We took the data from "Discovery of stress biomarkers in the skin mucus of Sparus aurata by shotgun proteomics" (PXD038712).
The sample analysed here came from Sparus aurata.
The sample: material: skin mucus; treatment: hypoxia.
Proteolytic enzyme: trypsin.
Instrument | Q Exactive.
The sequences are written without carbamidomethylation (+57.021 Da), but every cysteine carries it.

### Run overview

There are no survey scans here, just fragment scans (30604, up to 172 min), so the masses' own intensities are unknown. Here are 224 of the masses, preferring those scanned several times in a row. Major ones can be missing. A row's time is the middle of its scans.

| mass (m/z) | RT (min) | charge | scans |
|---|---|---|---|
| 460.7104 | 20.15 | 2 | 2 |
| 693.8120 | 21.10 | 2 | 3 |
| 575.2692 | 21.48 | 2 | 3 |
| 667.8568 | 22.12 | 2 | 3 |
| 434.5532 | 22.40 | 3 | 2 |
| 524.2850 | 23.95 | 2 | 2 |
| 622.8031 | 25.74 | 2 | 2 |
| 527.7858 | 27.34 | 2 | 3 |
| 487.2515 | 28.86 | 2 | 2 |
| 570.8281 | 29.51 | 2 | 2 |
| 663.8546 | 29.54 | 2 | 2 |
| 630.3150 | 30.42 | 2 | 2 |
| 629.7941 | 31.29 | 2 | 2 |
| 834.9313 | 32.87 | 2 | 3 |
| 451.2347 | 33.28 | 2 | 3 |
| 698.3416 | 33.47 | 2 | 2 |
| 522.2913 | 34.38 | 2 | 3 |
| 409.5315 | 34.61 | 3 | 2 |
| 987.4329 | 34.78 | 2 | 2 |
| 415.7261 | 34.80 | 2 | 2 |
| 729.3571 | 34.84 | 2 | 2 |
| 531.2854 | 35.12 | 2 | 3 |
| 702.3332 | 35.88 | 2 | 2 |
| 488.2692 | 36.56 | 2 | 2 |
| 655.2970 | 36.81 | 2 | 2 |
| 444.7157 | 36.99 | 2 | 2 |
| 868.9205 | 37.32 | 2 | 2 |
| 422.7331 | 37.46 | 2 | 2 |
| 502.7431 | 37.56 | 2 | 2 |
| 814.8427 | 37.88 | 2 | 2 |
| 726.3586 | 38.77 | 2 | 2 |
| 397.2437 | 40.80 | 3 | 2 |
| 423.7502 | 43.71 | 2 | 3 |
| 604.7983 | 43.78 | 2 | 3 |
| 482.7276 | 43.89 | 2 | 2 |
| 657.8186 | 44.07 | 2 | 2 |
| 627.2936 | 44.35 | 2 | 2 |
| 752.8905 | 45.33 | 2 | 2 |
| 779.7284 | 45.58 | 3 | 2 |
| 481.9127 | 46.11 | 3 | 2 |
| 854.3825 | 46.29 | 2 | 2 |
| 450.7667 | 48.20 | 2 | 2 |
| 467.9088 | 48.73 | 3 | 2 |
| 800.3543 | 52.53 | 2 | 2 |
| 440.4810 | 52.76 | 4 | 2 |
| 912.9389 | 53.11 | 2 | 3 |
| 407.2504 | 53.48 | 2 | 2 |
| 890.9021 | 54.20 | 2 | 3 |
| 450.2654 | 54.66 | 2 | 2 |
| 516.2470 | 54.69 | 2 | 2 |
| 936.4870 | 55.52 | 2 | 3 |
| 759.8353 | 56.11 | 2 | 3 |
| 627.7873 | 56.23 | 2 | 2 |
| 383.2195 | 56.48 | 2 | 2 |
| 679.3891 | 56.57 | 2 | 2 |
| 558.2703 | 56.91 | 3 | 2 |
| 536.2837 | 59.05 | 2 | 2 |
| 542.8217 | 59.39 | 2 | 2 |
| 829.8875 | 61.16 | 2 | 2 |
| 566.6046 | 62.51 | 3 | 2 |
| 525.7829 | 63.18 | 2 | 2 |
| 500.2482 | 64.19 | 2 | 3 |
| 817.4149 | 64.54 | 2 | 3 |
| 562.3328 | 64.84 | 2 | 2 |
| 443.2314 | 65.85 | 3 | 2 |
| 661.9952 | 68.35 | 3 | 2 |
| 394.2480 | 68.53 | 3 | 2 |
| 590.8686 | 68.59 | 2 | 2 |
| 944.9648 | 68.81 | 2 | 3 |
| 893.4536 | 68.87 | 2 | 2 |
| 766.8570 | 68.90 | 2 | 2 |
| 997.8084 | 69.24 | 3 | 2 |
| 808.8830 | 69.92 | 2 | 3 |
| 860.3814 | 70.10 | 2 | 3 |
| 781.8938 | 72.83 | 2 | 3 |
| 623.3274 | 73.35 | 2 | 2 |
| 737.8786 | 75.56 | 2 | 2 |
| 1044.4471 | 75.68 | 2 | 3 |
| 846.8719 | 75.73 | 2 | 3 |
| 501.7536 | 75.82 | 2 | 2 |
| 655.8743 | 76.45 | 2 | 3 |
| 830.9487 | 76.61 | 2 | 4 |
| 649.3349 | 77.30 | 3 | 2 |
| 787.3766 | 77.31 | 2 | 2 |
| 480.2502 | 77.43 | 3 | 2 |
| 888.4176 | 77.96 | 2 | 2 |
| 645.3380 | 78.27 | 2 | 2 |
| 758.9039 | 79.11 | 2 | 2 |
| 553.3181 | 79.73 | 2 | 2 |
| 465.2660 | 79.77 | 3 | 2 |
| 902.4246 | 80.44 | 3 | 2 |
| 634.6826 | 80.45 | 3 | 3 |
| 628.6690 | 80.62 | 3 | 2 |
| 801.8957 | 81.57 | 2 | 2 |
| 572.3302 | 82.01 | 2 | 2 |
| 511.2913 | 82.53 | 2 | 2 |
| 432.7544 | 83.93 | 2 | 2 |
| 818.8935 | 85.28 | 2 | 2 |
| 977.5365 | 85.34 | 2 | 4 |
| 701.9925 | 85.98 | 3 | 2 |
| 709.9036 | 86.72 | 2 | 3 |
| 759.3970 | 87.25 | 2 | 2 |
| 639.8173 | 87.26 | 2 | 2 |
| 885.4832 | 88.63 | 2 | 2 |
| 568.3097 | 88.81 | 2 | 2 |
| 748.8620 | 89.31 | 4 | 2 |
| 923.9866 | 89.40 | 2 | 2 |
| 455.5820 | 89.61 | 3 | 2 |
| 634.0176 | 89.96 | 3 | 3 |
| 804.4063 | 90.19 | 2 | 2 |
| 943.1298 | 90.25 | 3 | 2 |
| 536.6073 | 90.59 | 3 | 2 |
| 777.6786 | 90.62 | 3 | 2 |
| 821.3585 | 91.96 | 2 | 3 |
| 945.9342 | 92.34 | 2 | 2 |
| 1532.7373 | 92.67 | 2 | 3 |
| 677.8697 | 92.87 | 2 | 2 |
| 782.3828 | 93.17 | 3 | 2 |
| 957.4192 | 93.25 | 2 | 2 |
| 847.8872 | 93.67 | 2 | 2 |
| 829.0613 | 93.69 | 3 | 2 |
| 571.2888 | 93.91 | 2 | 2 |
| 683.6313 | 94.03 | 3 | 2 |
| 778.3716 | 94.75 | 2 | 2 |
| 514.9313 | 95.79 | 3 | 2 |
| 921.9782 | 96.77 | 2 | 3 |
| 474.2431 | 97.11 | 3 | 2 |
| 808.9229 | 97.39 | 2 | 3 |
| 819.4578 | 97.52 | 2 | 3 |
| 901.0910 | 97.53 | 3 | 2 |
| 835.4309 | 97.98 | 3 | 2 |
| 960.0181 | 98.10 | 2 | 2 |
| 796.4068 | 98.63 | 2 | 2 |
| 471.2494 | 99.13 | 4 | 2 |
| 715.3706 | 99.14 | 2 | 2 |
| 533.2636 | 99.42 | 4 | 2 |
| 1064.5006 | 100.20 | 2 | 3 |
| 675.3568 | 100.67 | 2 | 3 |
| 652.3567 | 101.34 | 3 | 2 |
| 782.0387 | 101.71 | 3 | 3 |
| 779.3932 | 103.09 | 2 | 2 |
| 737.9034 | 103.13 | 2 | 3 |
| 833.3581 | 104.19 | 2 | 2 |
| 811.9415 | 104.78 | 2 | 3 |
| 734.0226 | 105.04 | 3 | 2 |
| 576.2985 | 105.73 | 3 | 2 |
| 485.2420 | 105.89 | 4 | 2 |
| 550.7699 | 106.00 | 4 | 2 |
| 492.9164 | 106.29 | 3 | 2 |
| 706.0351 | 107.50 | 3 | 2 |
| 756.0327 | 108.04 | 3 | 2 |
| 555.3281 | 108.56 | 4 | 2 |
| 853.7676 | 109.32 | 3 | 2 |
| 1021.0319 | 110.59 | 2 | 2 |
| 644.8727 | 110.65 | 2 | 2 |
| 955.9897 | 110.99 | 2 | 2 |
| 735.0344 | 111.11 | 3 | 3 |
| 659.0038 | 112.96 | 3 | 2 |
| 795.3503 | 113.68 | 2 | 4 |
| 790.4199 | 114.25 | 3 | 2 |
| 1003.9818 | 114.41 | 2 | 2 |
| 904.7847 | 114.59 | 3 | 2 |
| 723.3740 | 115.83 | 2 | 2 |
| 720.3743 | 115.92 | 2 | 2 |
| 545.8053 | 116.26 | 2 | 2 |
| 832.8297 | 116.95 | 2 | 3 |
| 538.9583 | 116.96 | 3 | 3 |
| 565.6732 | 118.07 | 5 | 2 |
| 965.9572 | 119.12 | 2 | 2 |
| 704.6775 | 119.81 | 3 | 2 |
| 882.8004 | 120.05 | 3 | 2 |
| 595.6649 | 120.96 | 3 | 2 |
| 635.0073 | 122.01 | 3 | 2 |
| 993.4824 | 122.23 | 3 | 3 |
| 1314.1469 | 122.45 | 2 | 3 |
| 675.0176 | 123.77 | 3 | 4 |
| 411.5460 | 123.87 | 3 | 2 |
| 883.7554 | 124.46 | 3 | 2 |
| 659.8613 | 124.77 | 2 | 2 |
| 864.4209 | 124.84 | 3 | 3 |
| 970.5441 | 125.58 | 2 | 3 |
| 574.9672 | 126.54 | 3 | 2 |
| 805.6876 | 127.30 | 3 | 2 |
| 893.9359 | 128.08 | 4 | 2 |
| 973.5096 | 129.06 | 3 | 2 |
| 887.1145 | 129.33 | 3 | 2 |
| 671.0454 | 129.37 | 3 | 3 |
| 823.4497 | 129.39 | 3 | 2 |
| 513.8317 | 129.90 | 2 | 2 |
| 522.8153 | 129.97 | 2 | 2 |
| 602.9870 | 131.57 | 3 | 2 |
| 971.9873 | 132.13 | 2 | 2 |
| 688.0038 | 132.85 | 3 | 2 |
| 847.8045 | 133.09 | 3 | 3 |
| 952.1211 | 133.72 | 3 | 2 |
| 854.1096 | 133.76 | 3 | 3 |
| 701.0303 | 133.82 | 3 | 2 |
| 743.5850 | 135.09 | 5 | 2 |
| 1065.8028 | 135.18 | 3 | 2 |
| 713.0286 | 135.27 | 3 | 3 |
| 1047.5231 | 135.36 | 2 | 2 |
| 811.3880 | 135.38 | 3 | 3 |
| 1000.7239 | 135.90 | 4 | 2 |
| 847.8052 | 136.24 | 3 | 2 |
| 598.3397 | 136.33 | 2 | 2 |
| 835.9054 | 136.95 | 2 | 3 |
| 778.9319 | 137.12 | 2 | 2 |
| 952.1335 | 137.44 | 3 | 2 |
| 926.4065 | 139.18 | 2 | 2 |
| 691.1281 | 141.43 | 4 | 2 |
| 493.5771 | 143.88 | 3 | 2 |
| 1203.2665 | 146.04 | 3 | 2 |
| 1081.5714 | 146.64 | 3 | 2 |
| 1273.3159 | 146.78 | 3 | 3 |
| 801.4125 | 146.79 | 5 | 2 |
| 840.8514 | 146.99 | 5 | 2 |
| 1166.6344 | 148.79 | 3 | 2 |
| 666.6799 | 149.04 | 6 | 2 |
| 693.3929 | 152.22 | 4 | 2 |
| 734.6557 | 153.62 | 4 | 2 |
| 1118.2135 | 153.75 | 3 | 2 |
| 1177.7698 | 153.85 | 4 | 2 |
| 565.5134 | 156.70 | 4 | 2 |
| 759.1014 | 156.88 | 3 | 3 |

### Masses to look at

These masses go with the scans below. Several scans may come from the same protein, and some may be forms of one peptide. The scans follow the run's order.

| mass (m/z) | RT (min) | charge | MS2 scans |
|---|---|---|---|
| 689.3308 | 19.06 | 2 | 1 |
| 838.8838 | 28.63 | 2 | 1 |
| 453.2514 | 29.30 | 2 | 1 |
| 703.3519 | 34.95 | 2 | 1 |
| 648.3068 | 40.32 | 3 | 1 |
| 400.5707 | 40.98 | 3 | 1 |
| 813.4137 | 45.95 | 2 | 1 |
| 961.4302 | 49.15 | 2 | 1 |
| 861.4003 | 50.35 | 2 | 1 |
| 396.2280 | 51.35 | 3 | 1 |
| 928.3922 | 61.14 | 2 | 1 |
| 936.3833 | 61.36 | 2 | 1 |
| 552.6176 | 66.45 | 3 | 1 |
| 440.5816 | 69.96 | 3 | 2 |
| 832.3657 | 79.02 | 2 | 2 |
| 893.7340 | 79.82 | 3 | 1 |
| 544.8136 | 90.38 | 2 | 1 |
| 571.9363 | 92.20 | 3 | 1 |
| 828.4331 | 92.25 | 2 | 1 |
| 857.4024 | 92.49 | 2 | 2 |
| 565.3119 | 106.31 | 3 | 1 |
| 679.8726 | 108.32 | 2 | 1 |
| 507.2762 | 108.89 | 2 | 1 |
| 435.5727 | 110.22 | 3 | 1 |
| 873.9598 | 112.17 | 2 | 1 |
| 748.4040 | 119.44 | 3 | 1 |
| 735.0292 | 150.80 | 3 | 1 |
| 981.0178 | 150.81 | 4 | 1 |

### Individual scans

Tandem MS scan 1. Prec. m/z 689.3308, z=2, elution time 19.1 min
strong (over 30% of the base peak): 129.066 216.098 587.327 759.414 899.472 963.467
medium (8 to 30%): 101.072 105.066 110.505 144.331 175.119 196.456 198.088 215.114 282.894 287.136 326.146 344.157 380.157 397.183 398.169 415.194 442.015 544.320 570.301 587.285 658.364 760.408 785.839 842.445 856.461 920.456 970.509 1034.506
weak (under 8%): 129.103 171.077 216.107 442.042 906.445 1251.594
Assignments: [(101.072, "a1"), (175.119, "y1"), (198.088, "int(GGT-H2O)"), (215.114, "a3"), (216.098, "int(GGT)"), (287.136, "int(GGTA)"), (326.146, "b4-H2O"), (344.157, "b4"), (397.183, "b5-H2O"), (398.169, "b5-NH3"), (415.194, "b5"), (906.445, "y9"), (963.467, "y10"), (1034.506, "y11")]
Best candidate: QGGTAGRSDTSAGGR
Probability: 75%
Alternatives: another sequence or form, 25%

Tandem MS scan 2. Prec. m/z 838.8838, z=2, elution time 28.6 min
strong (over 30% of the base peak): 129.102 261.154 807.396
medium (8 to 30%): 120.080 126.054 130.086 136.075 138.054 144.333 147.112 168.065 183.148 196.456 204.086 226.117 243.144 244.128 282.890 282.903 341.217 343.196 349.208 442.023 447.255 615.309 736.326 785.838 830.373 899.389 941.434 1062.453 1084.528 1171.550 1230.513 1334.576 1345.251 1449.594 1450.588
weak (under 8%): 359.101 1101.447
Assignments: [(129.102, "y1-H2O"), (130.086, "y1-NH3"), (136.075, "immonium Y"), (147.112, "y1"), (243.144, "y2-H2O"), (244.128, "y2-NH3"), (261.154, "y2"), (343.196, "b3"), (447.255, "y4"), (615.309, "b6"), (736.326, "y6"), (830.373, "parent-NH3^2+"), (899.389, "y7"), (941.434, "b8"), (1062.453, "y8"), (1230.513, "b10"), (1334.576, "y11"), (1449.594, "y12"), (1450.588, "y12 M+1")]
Best candidate: KVDSGQYYCESVNK
Probability: 99%
Alternatives: none found

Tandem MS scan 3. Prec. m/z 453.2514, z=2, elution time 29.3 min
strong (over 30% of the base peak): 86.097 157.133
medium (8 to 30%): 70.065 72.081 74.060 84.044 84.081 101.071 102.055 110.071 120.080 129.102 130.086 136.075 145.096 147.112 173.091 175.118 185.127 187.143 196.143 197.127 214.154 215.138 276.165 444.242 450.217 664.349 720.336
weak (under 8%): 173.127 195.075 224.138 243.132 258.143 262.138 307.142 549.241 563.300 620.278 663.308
Assignments: [(74.060, "immonium T"), (84.044, "immonium Q-NH3"), (84.081, "immonium K-NH3"), (86.097, "immonium L/I"), (101.071, "a1"), (129.102, "y1-H2O"), (130.086, "y1-NH3"), (147.112, "y1"), (214.154, "a2"), (224.138, "b2-H2O"), (262.138, "y2"), (444.242, "parent-H2O^2+"), (450.217, "y4"), (563.300, "y5"), (664.349, "y6")]
Best candidate: QLTLSTDK
Probability: 99%
Alternatives: none found

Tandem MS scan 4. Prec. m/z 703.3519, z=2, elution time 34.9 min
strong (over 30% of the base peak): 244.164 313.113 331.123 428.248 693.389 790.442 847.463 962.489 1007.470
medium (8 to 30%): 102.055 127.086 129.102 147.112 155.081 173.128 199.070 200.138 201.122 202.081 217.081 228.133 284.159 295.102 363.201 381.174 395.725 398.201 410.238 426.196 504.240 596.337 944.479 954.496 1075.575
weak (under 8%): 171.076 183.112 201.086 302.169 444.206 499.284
Assignments: [(102.055, "a1"), (127.086, "int(GP-CO)"), (129.102, "y1-H2O"), (147.112, "y1"), (155.081, "int(GP)"), (199.070, "b2-H2O"), (200.138, "int(NL-CO)"), (202.081, "int(SN)"), (217.081, "b2"), (228.133, "int(NL)"), (244.164, "y2"), (313.113, "b3-H2O"), (331.123, "b3"), (363.201, "int(PPPA)"), (395.725, "y8^2+"), (410.238, "y4-H2O"), (426.196, "b4-H2O"), (428.248, "y4"), (444.206, "b4"), (499.284, "y5"), (596.337, "y6"), (693.389, "y7"), (790.442, "y8"), (847.463, "y9"), (944.479, "y10-H2O"), (962.489, "y10"), (1075.575, "y11")]
Best candidate: ESNLDGPPPAPSPK
Probability: 99%
Alternatives: none found

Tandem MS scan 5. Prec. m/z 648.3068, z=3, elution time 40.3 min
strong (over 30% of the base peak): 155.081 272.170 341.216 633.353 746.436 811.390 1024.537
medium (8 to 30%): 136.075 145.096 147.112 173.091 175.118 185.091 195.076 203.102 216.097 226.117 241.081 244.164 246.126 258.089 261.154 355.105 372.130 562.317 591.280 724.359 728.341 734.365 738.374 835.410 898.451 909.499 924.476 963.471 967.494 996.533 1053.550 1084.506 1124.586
Assignments: [(147.112, "y1"), (244.164, "y2"), (341.216, "y3"), (728.341, "y6"), (898.451, "y8")]
Best candidate: KEAVTEEEEAVEEEPPK
Probability: 90%
Alternatives: none found
Likely co-fragmented peptide: ATAGSYIASQTVK (2+, m/z 648.84): b2 173.091, y5 562.317, y6 633.353, y7 746.436, y8 909.499, y9 996.533, y10 1053.550, y11 1124.586

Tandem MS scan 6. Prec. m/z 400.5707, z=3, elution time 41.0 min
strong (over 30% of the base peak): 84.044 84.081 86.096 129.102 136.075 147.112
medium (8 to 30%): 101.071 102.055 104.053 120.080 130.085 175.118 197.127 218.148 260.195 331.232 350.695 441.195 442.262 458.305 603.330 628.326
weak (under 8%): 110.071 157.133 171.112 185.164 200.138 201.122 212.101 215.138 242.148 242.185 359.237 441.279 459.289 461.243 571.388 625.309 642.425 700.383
Assignments: [(84.044, "immonium E-H2O"), (84.081, "immonium K-NH3"), (86.096, "immonium L/I"), (101.071, "immonium Q"), (102.055, "immonium E"), (129.102, "y1-H2O"), (130.085, "y1-NH3"), (147.112, "y1"), (200.138, "y2-H2O"), (201.122, "y2-NH3"), (218.148, "y2"), (242.185, "b2"), (331.232, "y3"), (441.279, "y4-H2O"), (442.262, "y4-NH3"), (459.289, "y4"), (628.326, "b5")]
Best candidate: KIEQELQIAK
Probability: 99%
Alternatives: none found

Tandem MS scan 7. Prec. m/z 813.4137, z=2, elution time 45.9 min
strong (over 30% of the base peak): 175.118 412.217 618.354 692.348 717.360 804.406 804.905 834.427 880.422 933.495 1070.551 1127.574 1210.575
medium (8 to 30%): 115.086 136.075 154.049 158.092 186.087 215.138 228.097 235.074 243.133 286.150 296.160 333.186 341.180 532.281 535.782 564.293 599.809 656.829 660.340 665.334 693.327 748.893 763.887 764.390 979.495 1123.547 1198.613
Assignments: -
Best candidate: unassigned

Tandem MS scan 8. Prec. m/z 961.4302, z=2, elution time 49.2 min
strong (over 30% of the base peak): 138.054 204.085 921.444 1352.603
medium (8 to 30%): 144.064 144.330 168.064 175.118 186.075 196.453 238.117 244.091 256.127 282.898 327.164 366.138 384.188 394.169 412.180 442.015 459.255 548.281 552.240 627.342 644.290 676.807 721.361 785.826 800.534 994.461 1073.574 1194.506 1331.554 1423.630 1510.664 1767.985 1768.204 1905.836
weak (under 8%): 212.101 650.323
Assignments: [(175.118, "y1"), (238.117, "int(PAS-H2O)"), (244.091, "b2"), (256.127, "int(PAS)"), (327.164, "int(PASA)"), (384.188, "a4"), (394.169, "b4-H2O"), (412.180, "b4"), (552.240, "b6-H2O"), (650.323, "y6"), (676.807, "y14^2+"), (721.361, "y7"), (994.461, "y10"), (1352.603, "y14"), (1423.630, "y15"), (1510.664, "y16")]
Best candidate: ENPASAPSSSASDAGSLSMR
Probability: 90%
Alternatives: none found

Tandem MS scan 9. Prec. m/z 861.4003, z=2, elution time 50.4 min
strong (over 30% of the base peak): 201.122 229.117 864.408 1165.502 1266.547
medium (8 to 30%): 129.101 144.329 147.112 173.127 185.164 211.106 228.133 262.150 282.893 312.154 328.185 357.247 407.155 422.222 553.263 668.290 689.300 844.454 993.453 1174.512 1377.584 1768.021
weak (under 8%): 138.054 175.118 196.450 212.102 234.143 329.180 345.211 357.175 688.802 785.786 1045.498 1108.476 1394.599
Assignments: [(129.101, "y1-H2O"), (147.112, "y1"), (201.122, "a2"), (211.106, "b2-H2O"), (228.133, "int(VQ)"), (229.117, "b2"), (234.143, "y2"), (312.154, "int(PVD)"), (328.185, "b3"), (329.180, "int(VQT)"), (357.175, "int(EVQ)"), (407.155, "int(MSTS)"), (422.222, "y4"), (553.263, "y5"), (668.290, "y6"), (688.802, "y13-H2O^2+"), (689.300, "y13-H2O^2+ M+1"), (864.408, "y8"), (993.453, "y9"), (1108.476, "y10"), (1165.502, "y11"), (1266.547, "y12"), (1377.584, "y13-NH3"), (1394.599, "y13")]
Best candidate: VEVQTGDEPVDMSTSK
Probability: 99%
Alternatives: none found

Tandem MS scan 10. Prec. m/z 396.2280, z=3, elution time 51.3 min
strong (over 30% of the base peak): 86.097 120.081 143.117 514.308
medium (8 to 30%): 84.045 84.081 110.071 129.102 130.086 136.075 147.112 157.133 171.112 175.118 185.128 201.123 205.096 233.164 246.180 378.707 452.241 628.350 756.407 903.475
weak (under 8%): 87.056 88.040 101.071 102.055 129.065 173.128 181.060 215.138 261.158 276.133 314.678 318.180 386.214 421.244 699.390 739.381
Assignments: [(84.081, "immonium K-NH3"), (86.097, "immonium L/I"), (87.056, "immonium N"), (101.071, "int(GA-CO)"), (120.081, "immonium F"), (129.065, "int(GA)"), (129.102, "y1-H2O"), (130.086, "y1-NH3"), (143.117, "a2"), (147.112, "y1"), (157.133, "int(AL-CO)"), (171.112, "b2"), (185.128, "int(AL)"), (205.096, "int(FG)"), (233.164, "int(LF-CO)"), (261.158, "int(LF)"), (276.133, "int(FGA)"), (314.678, "y5^2+"), (318.180, "int(LFG)"), (378.707, "y7^2+"), (452.241, "y8^2+"), (514.308, "y4"), (628.350, "y5"), (699.390, "y6"), (739.381, "y7-NH3"), (756.407, "y7"), (903.475, "y8")]
Best candidate: VALFGANPNRK
Probability: 99%
Alternatives: none found

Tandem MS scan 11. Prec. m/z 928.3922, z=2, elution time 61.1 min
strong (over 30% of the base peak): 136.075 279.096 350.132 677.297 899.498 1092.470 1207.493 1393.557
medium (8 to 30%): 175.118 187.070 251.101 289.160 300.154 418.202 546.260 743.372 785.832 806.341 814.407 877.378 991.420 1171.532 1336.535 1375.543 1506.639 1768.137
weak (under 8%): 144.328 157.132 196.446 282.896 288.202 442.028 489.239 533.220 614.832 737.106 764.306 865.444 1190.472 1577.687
Assignments: [(136.075, "immonium Y"), (175.118, "y1"), (187.070, "int(DA)"), (251.101, "a2"), (279.096, "b2"), (289.160, "y2"), (300.154, "int(DAL)"), (350.132, "b3"), (418.202, "y3"), (489.239, "y4"), (546.260, "y5"), (677.297, "y6"), (764.306, "b7"), (806.341, "y7"), (877.378, "y8"), (991.420, "y9"), (1092.470, "y10"), (1190.472, "y11-NH3"), (1207.493, "y11"), (1336.535, "y12"), (1375.543, "y13-H2O"), (1393.557, "y13"), (1506.639, "y14"), (1577.687, "y15")]
Best candidate: YDALGEDTNAEMGAENR
Probability: 99%
Alternatives: none found

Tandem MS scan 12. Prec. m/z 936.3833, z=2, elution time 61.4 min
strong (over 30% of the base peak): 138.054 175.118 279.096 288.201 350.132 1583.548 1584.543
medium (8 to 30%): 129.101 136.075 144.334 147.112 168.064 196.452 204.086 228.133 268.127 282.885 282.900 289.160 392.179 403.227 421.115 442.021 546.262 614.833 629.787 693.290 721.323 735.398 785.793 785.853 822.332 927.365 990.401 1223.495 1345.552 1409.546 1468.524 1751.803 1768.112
Relative to scan 11, the neutral mass is about 15.98 Da heavier. Recurring here: scan 11's b2, b3, y1, y2 and y5. Shifted by that mass: scan 11's y6 to 693.290, y7 to 822.332, y11 to 1223.495, y13 to 1409.546.
Assignments: [(136.075, "immonium Y"), (175.118, "y1"), (279.096, "b2"), (289.160, "y2"), (350.132, "b3"), (546.262, "y5"), (693.290, "y6"), (822.332, "y7"), (927.365, "parent-H2O^2+"), (990.401, "y9-NH3"), (1223.495, "y11"), (1345.552, "y13-CH4SO"), (1409.546, "y13")]
Best candidate: YDALGEDTNAEM(+15.99)GAENR
Probability: 90%
Alternatives: none found

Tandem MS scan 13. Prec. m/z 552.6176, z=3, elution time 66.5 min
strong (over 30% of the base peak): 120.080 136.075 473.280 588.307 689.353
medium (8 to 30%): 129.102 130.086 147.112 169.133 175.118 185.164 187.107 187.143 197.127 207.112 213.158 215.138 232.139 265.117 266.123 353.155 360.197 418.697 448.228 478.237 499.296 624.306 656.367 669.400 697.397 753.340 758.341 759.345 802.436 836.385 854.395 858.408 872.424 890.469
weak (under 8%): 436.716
Assignments: [(175.118, "y1"), (187.143, "int(TI-CO)"), (197.127, "int(TI-H2O)"), (215.138, "int(TI)"), (232.139, "y2"), (266.123, "b3"), (353.155, "b4"), (360.197, "y3"), (418.697, "b9-H2O^2+"), (448.228, "b5-H2O"), (473.280, "y4"), (588.307, "y5"), (624.306, "b7"), (689.353, "y6"), (802.436, "y7"), (836.385, "b9-H2O"), (854.395, "b9")]
Best candidate: GAHSLGTETITDLQGR
Probability: 99%
Alternatives: none found

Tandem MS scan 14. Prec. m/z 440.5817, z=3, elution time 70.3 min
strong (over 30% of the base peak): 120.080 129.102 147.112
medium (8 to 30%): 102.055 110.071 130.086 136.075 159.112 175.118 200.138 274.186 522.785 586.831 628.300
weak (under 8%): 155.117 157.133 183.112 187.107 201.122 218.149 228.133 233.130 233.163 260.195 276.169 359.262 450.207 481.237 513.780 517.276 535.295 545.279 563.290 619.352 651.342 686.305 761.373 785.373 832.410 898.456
Assignments: [(102.055, "immonium E"), (120.080, "immonium F"), (129.102, "y1-H2O"), (130.086, "y1-NH3"), (147.112, "y1"), (260.195, "y2"), (276.169, "b2"), (359.262, "y3"), (481.237, "b8^2+"), (513.780, "y9-H2O^2+"), (522.785, "y9^2+"), (586.831, "y10^2+")]
Best candidate: FKEEGVRDVLK
Probability: 99%
Alternatives: none found

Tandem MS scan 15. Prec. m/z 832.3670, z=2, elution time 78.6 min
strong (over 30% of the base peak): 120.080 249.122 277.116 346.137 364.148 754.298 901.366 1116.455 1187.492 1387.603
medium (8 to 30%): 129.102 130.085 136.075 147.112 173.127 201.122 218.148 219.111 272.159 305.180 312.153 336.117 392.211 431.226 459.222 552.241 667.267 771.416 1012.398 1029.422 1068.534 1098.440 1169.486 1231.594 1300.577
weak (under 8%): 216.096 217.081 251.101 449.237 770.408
Assignments: [(120.080, "immonium F"), (129.102, "y1-H2O"), (130.085, "y1-NH3"), (147.112, "y1"), (201.122, "y2-NH3"), (216.096, "int(SQ)"), (217.081, "int(ES)"), (218.148, "y2"), (249.122, "a2"), (272.159, "int(SLA)"), (277.116, "b2"), (305.180, "y3"), (346.137, "b3-H2O"), (364.148, "b3"), (392.211, "y4"), (459.222, "b4-H2O"), (552.241, "y5"), (667.267, "y6"), (754.298, "y7"), (901.366, "y8"), (1012.398, "y9-NH3"), (1029.422, "y9"), (1098.440, "y10-H2O"), (1116.455, "y10"), (1169.486, "y11-H2O"), (1187.492, "y11"), (1300.577, "y12"), (1387.603, "y13")]
Best candidate: FESLASQFSDCSSAK
Probability: 99%
Alternatives: none found

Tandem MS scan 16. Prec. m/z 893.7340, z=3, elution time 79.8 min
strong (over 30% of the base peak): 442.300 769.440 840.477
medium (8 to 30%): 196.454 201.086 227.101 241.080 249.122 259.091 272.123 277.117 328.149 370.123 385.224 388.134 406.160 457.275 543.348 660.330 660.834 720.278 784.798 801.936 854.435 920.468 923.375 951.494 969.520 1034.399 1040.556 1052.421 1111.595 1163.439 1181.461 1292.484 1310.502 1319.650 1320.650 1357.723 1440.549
Assignments: [(201.086, "int(EA)"), (227.101, "int(PE)"), (241.080, "int(EE-H2O)"), (249.122, "a2"), (259.091, "int(EE)"), (272.123, "int(EAA)"), (277.117, "b2"), (328.149, "int(PET)"), (370.123, "int(EEE-H2O)"), (385.224, "y7^2+"), (388.134, "int(EEE)"), (406.160, "b3"), (442.300, "y4"), (543.348, "y5"), (720.278, "b11^2+"), (769.440, "y7"), (784.798, "b12^2+"), (840.477, "y8"), (923.375, "b7"), (969.520, "y9"), (1034.399, "b8-H2O"), (1040.556, "y10"), (1052.421, "b8"), (1111.595, "y11"), (1163.439, "b9-H2O"), (1181.461, "b9"), (1292.484, "b10-H2O"), (1310.502, "b10")]
Best candidate: FEEMKEEEEEEEAAEAPETPVVK
Probability: 99%
Alternatives: none found

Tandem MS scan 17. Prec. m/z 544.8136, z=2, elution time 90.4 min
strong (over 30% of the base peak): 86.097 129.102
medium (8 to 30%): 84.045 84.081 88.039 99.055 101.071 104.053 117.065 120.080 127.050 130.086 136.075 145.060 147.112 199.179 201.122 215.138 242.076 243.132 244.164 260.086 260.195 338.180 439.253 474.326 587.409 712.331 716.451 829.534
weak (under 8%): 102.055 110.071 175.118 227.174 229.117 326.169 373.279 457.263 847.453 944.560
Assignments: [(84.045, "immonium E-H2O"), (84.081, "immonium K-NH3"), (86.097, "immonium L/I"), (88.039, "immonium D"), (102.055, "immonium E"), (117.065, "a2"), (127.050, "b2-H2O"), (129.102, "y1-H2O"), (130.086, "y1-NH3"), (145.060, "b2"), (147.112, "y1"), (199.179, "int(II-CO)"), (201.122, "int(DL-CO)"), (215.138, "int(LT)"), (227.174, "int(II)"), (229.117, "int(DL)"), (242.076, "b3-H2O"), (243.132, "int(LE)"), (260.086, "b3"), (260.195, "y2"), (373.279, "y3"), (457.263, "int(LELT)"), (474.326, "y4"), (587.409, "y5"), (716.451, "y6"), (829.534, "y7"), (944.560, "y8")]
Best candidate: GSDLELTIIK
Probability: 99%
Alternatives: none found

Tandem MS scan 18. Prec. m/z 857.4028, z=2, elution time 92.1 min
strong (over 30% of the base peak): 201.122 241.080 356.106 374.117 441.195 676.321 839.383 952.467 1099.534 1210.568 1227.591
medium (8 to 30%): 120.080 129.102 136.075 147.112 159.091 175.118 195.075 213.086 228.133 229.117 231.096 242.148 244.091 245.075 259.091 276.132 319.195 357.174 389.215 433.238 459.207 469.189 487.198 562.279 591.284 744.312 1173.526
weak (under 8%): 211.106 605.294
Assignments: [(120.080, "immonium F"), (129.102, "y1-H2O"), (136.075, "immonium Y"), (147.112, "y1"), (201.122, "y2-NH3"), (229.117, "int(DI)"), (231.096, "a2"), (241.080, "b2-H2O"), (242.148, "int(IQ)"), (244.091, "int(NE)"), (245.075, "int(ED)"), (259.091, "b2"), (276.132, "int(QF)"), (319.195, "y3"), (356.106, "b3-H2O"), (357.174, "int(DIQ)"), (374.117, "b3"), (389.215, "int(IQF)"), (433.238, "y4"), (459.207, "a4"), (469.189, "b4-H2O"), (487.198, "b4"), (562.279, "y5"), (605.294, "y10-H2O^2+"), (676.321, "y6"), (744.312, "b6-H2O"), (839.383, "y7"), (952.467, "y8"), (1099.534, "y9"), (1210.568, "y10-NH3"), (1227.591, "y10")]
Best candidate: EEDIQFLYNENTAK
Probability: 99%
Alternatives: none found

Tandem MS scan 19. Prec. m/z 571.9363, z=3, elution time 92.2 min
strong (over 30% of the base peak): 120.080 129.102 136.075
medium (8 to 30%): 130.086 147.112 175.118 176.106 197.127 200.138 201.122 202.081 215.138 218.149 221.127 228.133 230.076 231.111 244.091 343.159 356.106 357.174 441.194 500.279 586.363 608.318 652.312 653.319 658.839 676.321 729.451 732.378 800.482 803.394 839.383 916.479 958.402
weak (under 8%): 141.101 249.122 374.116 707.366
The same neutral mass as scan 18, in a different charge state and at about the same time. Shared peaks include that scan's b3, y1, y6 and y7.
Assignments: [(120.080, "immonium F"), (129.102, "y1-H2O"), (130.086, "y1-NH3"), (136.075, "immonium Y"), (147.112, "y1"), (200.138, "y2-H2O"), (201.122, "y2-NH3"), (218.149, "y2"), (244.091, "int(NE)"), (356.106, "b3-H2O"), (357.174, "int(DIQ)"), (374.116, "b3"), (676.321, "y6"), (839.383, "y7")]
Best candidate: EEDIQFLYNENTAK
Probability: 90%
Alternatives: none found

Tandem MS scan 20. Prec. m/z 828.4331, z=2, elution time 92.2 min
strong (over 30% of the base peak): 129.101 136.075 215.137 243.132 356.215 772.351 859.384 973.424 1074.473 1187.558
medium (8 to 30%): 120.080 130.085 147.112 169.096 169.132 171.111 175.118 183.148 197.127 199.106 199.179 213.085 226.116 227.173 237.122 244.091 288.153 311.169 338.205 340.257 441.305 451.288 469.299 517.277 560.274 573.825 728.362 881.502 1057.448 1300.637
Assignments: [(175.118, "y1"), (199.179, "int(LL-CO)"), (213.085, "int(PD)"), (215.137, "a2"), (227.173, "int(LL)"), (243.132, "b2"), (338.205, "b3-H2O"), (340.257, "int(LLL)"), (356.215, "b3"), (441.305, "a4"), (451.288, "b4-H2O"), (469.299, "b4"), (560.274, "y4"), (772.351, "y6"), (859.384, "y7"), (973.424, "y8"), (1057.448, "y9-NH3"), (1074.473, "y9"), (1187.558, "y10"), (1300.637, "y11")]
Best candidate: ELLLLTNSPDEQQR
Probability: 99%
Alternatives: none found

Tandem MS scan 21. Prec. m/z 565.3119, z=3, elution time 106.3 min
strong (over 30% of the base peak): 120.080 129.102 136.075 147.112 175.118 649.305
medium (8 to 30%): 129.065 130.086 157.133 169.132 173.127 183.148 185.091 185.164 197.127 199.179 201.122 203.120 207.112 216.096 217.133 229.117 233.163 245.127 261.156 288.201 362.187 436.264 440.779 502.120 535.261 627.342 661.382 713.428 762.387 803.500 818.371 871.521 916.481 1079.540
Assignments: [(120.080, "immonium F"), (136.075, "immonium Y"), (175.118, "y1"), (233.163, "a2"), (261.156, "b2"), (916.481, "y8"), (1079.540, "y9")]
Best candidate: IFQILYANEGEIKR
Probability: 90%
Alternatives: none found

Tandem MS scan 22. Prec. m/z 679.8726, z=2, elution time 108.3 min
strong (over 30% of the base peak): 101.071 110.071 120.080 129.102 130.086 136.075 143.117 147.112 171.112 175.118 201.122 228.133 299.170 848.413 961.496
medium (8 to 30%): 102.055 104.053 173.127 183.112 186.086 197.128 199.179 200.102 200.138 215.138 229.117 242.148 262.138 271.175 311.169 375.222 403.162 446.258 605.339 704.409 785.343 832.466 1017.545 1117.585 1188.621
Assignments: [(101.071, "immonium Q"), (104.053, "immonium M"), (175.118, "y1"), (201.122, "a2"), (229.117, "b2"), (605.339, "y5"), (704.409, "y6"), (832.466, "y7"), (1017.545, "y9")]
Best candidate: LDLGQQVVTMVR
Probability: 90%
Alternatives: none found
Likely co-fragmented peptide: VAAGVLCELALDK (2+, m/z 679.87): y1 147.112, b2 171.112, b3 242.148, y2 262.138, b4 299.170, y3 375.222, y4 446.258, y7 848.413, y8 961.496, y10 1117.585, y11 1188.621

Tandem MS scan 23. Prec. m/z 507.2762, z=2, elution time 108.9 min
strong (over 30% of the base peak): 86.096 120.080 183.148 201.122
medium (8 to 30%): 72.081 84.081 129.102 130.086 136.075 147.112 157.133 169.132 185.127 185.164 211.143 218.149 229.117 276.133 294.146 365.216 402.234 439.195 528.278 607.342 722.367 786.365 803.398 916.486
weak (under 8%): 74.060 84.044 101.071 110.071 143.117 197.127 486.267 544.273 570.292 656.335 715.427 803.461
Assignments: [(84.044, "immonium Q-NH3"), (84.081, "immonium K-NH3"), (86.096, "immonium L/I"), (101.071, "immonium Q"), (120.080, "immonium F"), (129.102, "y1-H2O"), (130.086, "y1-NH3"), (136.075, "immonium Y"), (147.112, "y1"), (183.148, "a2"), (201.122, "y2-NH3"), (211.143, "b2"), (218.149, "y2"), (276.133, "int(FQ)"), (365.216, "y3"), (439.195, "int(FQY)"), (486.267, "b4"), (528.278, "y4"), (656.335, "y5"), (803.398, "y6"), (916.486, "y7")]
Best candidate: PLFQYFAK
Probability: 99%
Alternatives: none found

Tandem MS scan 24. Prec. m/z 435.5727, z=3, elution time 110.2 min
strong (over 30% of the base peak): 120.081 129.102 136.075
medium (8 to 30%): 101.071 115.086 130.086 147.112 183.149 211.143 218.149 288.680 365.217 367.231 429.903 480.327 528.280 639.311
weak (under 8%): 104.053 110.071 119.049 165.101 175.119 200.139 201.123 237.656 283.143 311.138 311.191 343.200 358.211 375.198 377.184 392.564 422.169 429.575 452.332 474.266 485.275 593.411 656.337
Relative to scan 23, the neutral mass is about 291.16 Da heavier. The peaks in common include scan 23's y1, y2, y3, y4 and y5.
Assignments: [(101.071, "immonium Q"), (120.081, "immonium F"), (129.102, "y1-H2O"), (130.086, "y1-NH3"), (136.075, "immonium Y"), (147.112, "y1"), (183.149, "int(PL-CO)"), (200.139, "y2-H2O"), (201.123, "y2-NH3"), (211.143, "int(PL)"), (218.149, "y2"), (283.143, "int(YF-CO)"), (311.138, "int(YF)"), (358.211, "int(PLF)"), (365.217, "y3"), (485.275, "b4-NH3"), (528.280, "y4"), (639.311, "y5-NH3"), (656.337, "y5")]
Best candidate: YKPLFQYFAK
Probability: 99%
Alternatives: none found

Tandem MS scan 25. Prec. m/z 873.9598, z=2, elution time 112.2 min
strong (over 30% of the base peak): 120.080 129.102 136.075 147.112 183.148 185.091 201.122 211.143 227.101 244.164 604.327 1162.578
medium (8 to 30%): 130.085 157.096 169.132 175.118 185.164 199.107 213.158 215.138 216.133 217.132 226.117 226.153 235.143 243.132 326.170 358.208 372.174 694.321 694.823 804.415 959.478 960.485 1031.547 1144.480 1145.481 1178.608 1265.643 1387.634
Assignments: [(120.080, "immonium F"), (157.096, "a2"), (175.118, "y1"), (185.091, "b2"), (804.415, "y8"), (1031.547, "y10"), (1178.608, "y11"), (1265.643, "y12")]
Best candidate: SPSPLSFNLSGSSTLPR
Probability: 90%
Alternatives: none found

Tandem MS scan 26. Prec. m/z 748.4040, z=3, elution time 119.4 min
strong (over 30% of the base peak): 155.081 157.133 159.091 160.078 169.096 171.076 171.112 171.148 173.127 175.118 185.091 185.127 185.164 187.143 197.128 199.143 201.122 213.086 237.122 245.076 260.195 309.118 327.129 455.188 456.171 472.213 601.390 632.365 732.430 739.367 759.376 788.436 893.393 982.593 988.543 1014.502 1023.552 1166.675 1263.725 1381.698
Assignments: [(455.188, "b5-NH3"), (472.213, "b5"), (632.365, "y12^2+"), (788.436, "y16^2+"), (982.593, "y9"), (1166.675, "y11"), (1263.725, "y12")]
Best candidate: GSNNVPVPTGGPPSPGVLLEQVK
Probability: 60%
Alternatives: another sequence or form, 40%

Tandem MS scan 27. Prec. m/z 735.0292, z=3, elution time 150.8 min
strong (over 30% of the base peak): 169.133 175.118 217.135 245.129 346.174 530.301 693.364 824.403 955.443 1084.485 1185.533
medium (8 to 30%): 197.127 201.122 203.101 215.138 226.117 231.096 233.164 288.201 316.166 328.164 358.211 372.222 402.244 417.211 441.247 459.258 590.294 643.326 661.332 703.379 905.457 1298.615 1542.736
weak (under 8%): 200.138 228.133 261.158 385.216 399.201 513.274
Assignments: [(175.118, "y1"), (197.127, "int(IT-H2O)"), (200.138, "int(NL-CO)"), (203.101, "int(TE-CO)"), (215.138, "int(IT)"), (217.135, "a2"), (228.133, "int(NL)"), (231.096, "int(TE)"), (233.164, "int(FI-CO)"), (245.129, "b2"), (261.158, "int(FI)"), (288.201, "y2"), (316.166, "b3"), (328.164, "int(PFT-H2O)"), (346.174, "int(PFT)"), (358.211, "int(PFI)"), (385.216, "y3-NH3"), (402.244, "y3"), (417.211, "int(APFT)"), (459.258, "int(TPFI)"), (513.274, "y4-NH3"), (530.301, "y4"), (590.294, "int(PFTPF)"), (643.326, "b6-H2O"), (661.332, "b6"), (693.364, "y5"), (703.379, "int(PFTPFI)"), (824.403, "y6"), (905.457, "b8"), (955.443, "y7"), (1084.485, "y8"), (1185.533, "y9"), (1298.615, "y10"), (1542.736, "y12")]
Best candidate: LMAPFTPFITEMMYQNLR
Probability: 99%
Alternatives: none found

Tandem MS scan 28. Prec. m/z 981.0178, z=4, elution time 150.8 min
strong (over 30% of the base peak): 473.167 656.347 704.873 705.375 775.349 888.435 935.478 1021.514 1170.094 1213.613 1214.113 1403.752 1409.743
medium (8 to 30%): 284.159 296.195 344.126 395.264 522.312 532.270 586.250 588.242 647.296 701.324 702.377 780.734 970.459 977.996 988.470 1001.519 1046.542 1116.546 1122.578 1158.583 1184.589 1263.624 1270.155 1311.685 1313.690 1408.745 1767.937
Assignments: [(284.159, "int(SPV)"), (296.195, "int(PVV)"), (395.264, "int(PVVV)"), (588.242, "b5"), (701.324, "b6"), (702.377, "y11^2+"), (970.459, "b9-H2O"), (977.996, "y16^2+"), (988.470, "b9"), (1021.514, "y17^2+"), (1046.542, "y8"), (1170.094, "y20^2+"), (1184.589, "b11"), (1213.613, "y21^2+"), (1214.113, "y21^2+ M+1"), (1270.155, "y22^2+"), (1403.752, "y11"), (1409.743, "y25-H2O^2+")]
Best candidate: ELCGQLSLSPVVVISPSLSGMYSLPFLHQHQDLIR
Probability: 90%
Alternatives: none found

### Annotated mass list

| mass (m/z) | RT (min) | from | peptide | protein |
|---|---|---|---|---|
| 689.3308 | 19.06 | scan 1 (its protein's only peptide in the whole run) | QGGTAGRSDTSAGGR (uncertain) | MAST1, if the peptide is right (rests on one peptide) |
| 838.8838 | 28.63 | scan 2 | KVDSGQYYCESVNK | f11r.1 |
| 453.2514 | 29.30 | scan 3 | QLTLSTDK | IARS1 |
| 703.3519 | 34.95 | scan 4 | ESNLDGPPPAPSPK | ppp1r13l |
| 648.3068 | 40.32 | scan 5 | KEAVTEEEEAVEEEPPK | NOP58 |
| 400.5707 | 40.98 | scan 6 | KIEQELQIAK | Charged multivesicular body protein 4Bb (A0A671VWL8) |
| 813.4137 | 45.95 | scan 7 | unassigned | - |
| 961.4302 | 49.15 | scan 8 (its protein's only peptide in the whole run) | ENPASAPSSSASDAGSLSMR | TSC22 domain family, member 1 (A0A671WNG2) (rests on one peptide) |
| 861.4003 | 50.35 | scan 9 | VEVQTGDEPVDMSTSK | GATAD2A |
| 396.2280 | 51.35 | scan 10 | VALFGANPNRK | atp6v1e1b |
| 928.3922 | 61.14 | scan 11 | YDALGEDTNAEMGAENR | NOP58 |
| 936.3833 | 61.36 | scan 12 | YDALGEDTNAEM(+15.99)GAENR | NOP58 |
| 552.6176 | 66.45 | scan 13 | GAHSLGTETITDLQGR | ROCK2 |
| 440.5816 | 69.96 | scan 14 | FKEEGVRDVLK | IARS1 |
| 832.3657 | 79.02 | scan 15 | FESLASQFSDCSSAK | PIN1 |
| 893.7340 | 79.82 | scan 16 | FEEMKEEEEEEEAAEAPETPVVK | NOP58 |
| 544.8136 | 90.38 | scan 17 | GSDLELTIIK | IARS1 |
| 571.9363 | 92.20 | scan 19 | EEDIQFLYNENTAK | IARS1 |
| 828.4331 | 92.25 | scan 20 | ELLLLTNSPDEQQR | ROCK2 |
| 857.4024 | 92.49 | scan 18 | EEDIQFLYNENTAK | IARS1 |
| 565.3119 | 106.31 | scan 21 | IFQILYANEGEIKR | ROCK2 |
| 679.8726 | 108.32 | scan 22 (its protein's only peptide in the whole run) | LDLGQQVVTMVR | NBAS (rests on one peptide) |
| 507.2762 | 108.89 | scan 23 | PLFQYFAK | IARS1 |
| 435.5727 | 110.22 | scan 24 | YKPLFQYFAK | IARS1 |
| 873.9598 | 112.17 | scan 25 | SPSPLSFNLSGSSTLPR | ppp1r13l |
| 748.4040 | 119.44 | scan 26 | GSNNVPVPTGGPPSPGVLLEQVK (uncertain) | ZZEF1, if the peptide is right |
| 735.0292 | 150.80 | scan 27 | LMAPFTPFITEMMYQNLR | IARS1 |
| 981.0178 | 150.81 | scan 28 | ELCGQLSLSPVVVISPSLSGMYSLPFLHQHQDLIR | ABHD14B |

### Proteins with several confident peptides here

- Scans 3, 14, 17, 18, 19, 23, 24 and 27: 7 peptides of Isoleucine--tRNA ligase, cytoplasmic (IARS1, A0A671U5C9). These scans cover residues 315-324, 666-676, 699-712, 794-811, 904-911 and 1088-1097 of its 1294 residues.
- Scans 4 and 25: 2 peptides of Protein phosphatase 1, regulatory subunit 13 like (ppp1r13l, A0A671XLK4). These scans cover residues 217-233 and 288-301 of its 796 residues.
- Scans 5, 11, 12 and 16: 3 peptides of Nucleolar protein 58 (NOP58, A0A671Z2K8). These scans cover residues 373-389, 446-468 and 474-490 of its 539 residues.
- Scans 13, 20 and 21: 3 peptides of Rho-associated protein kinase 2 (ROCK2, A0A671WEK3). These scans cover residues 625-640, 1294-1307 and 1395-1408 of its 1488 residues.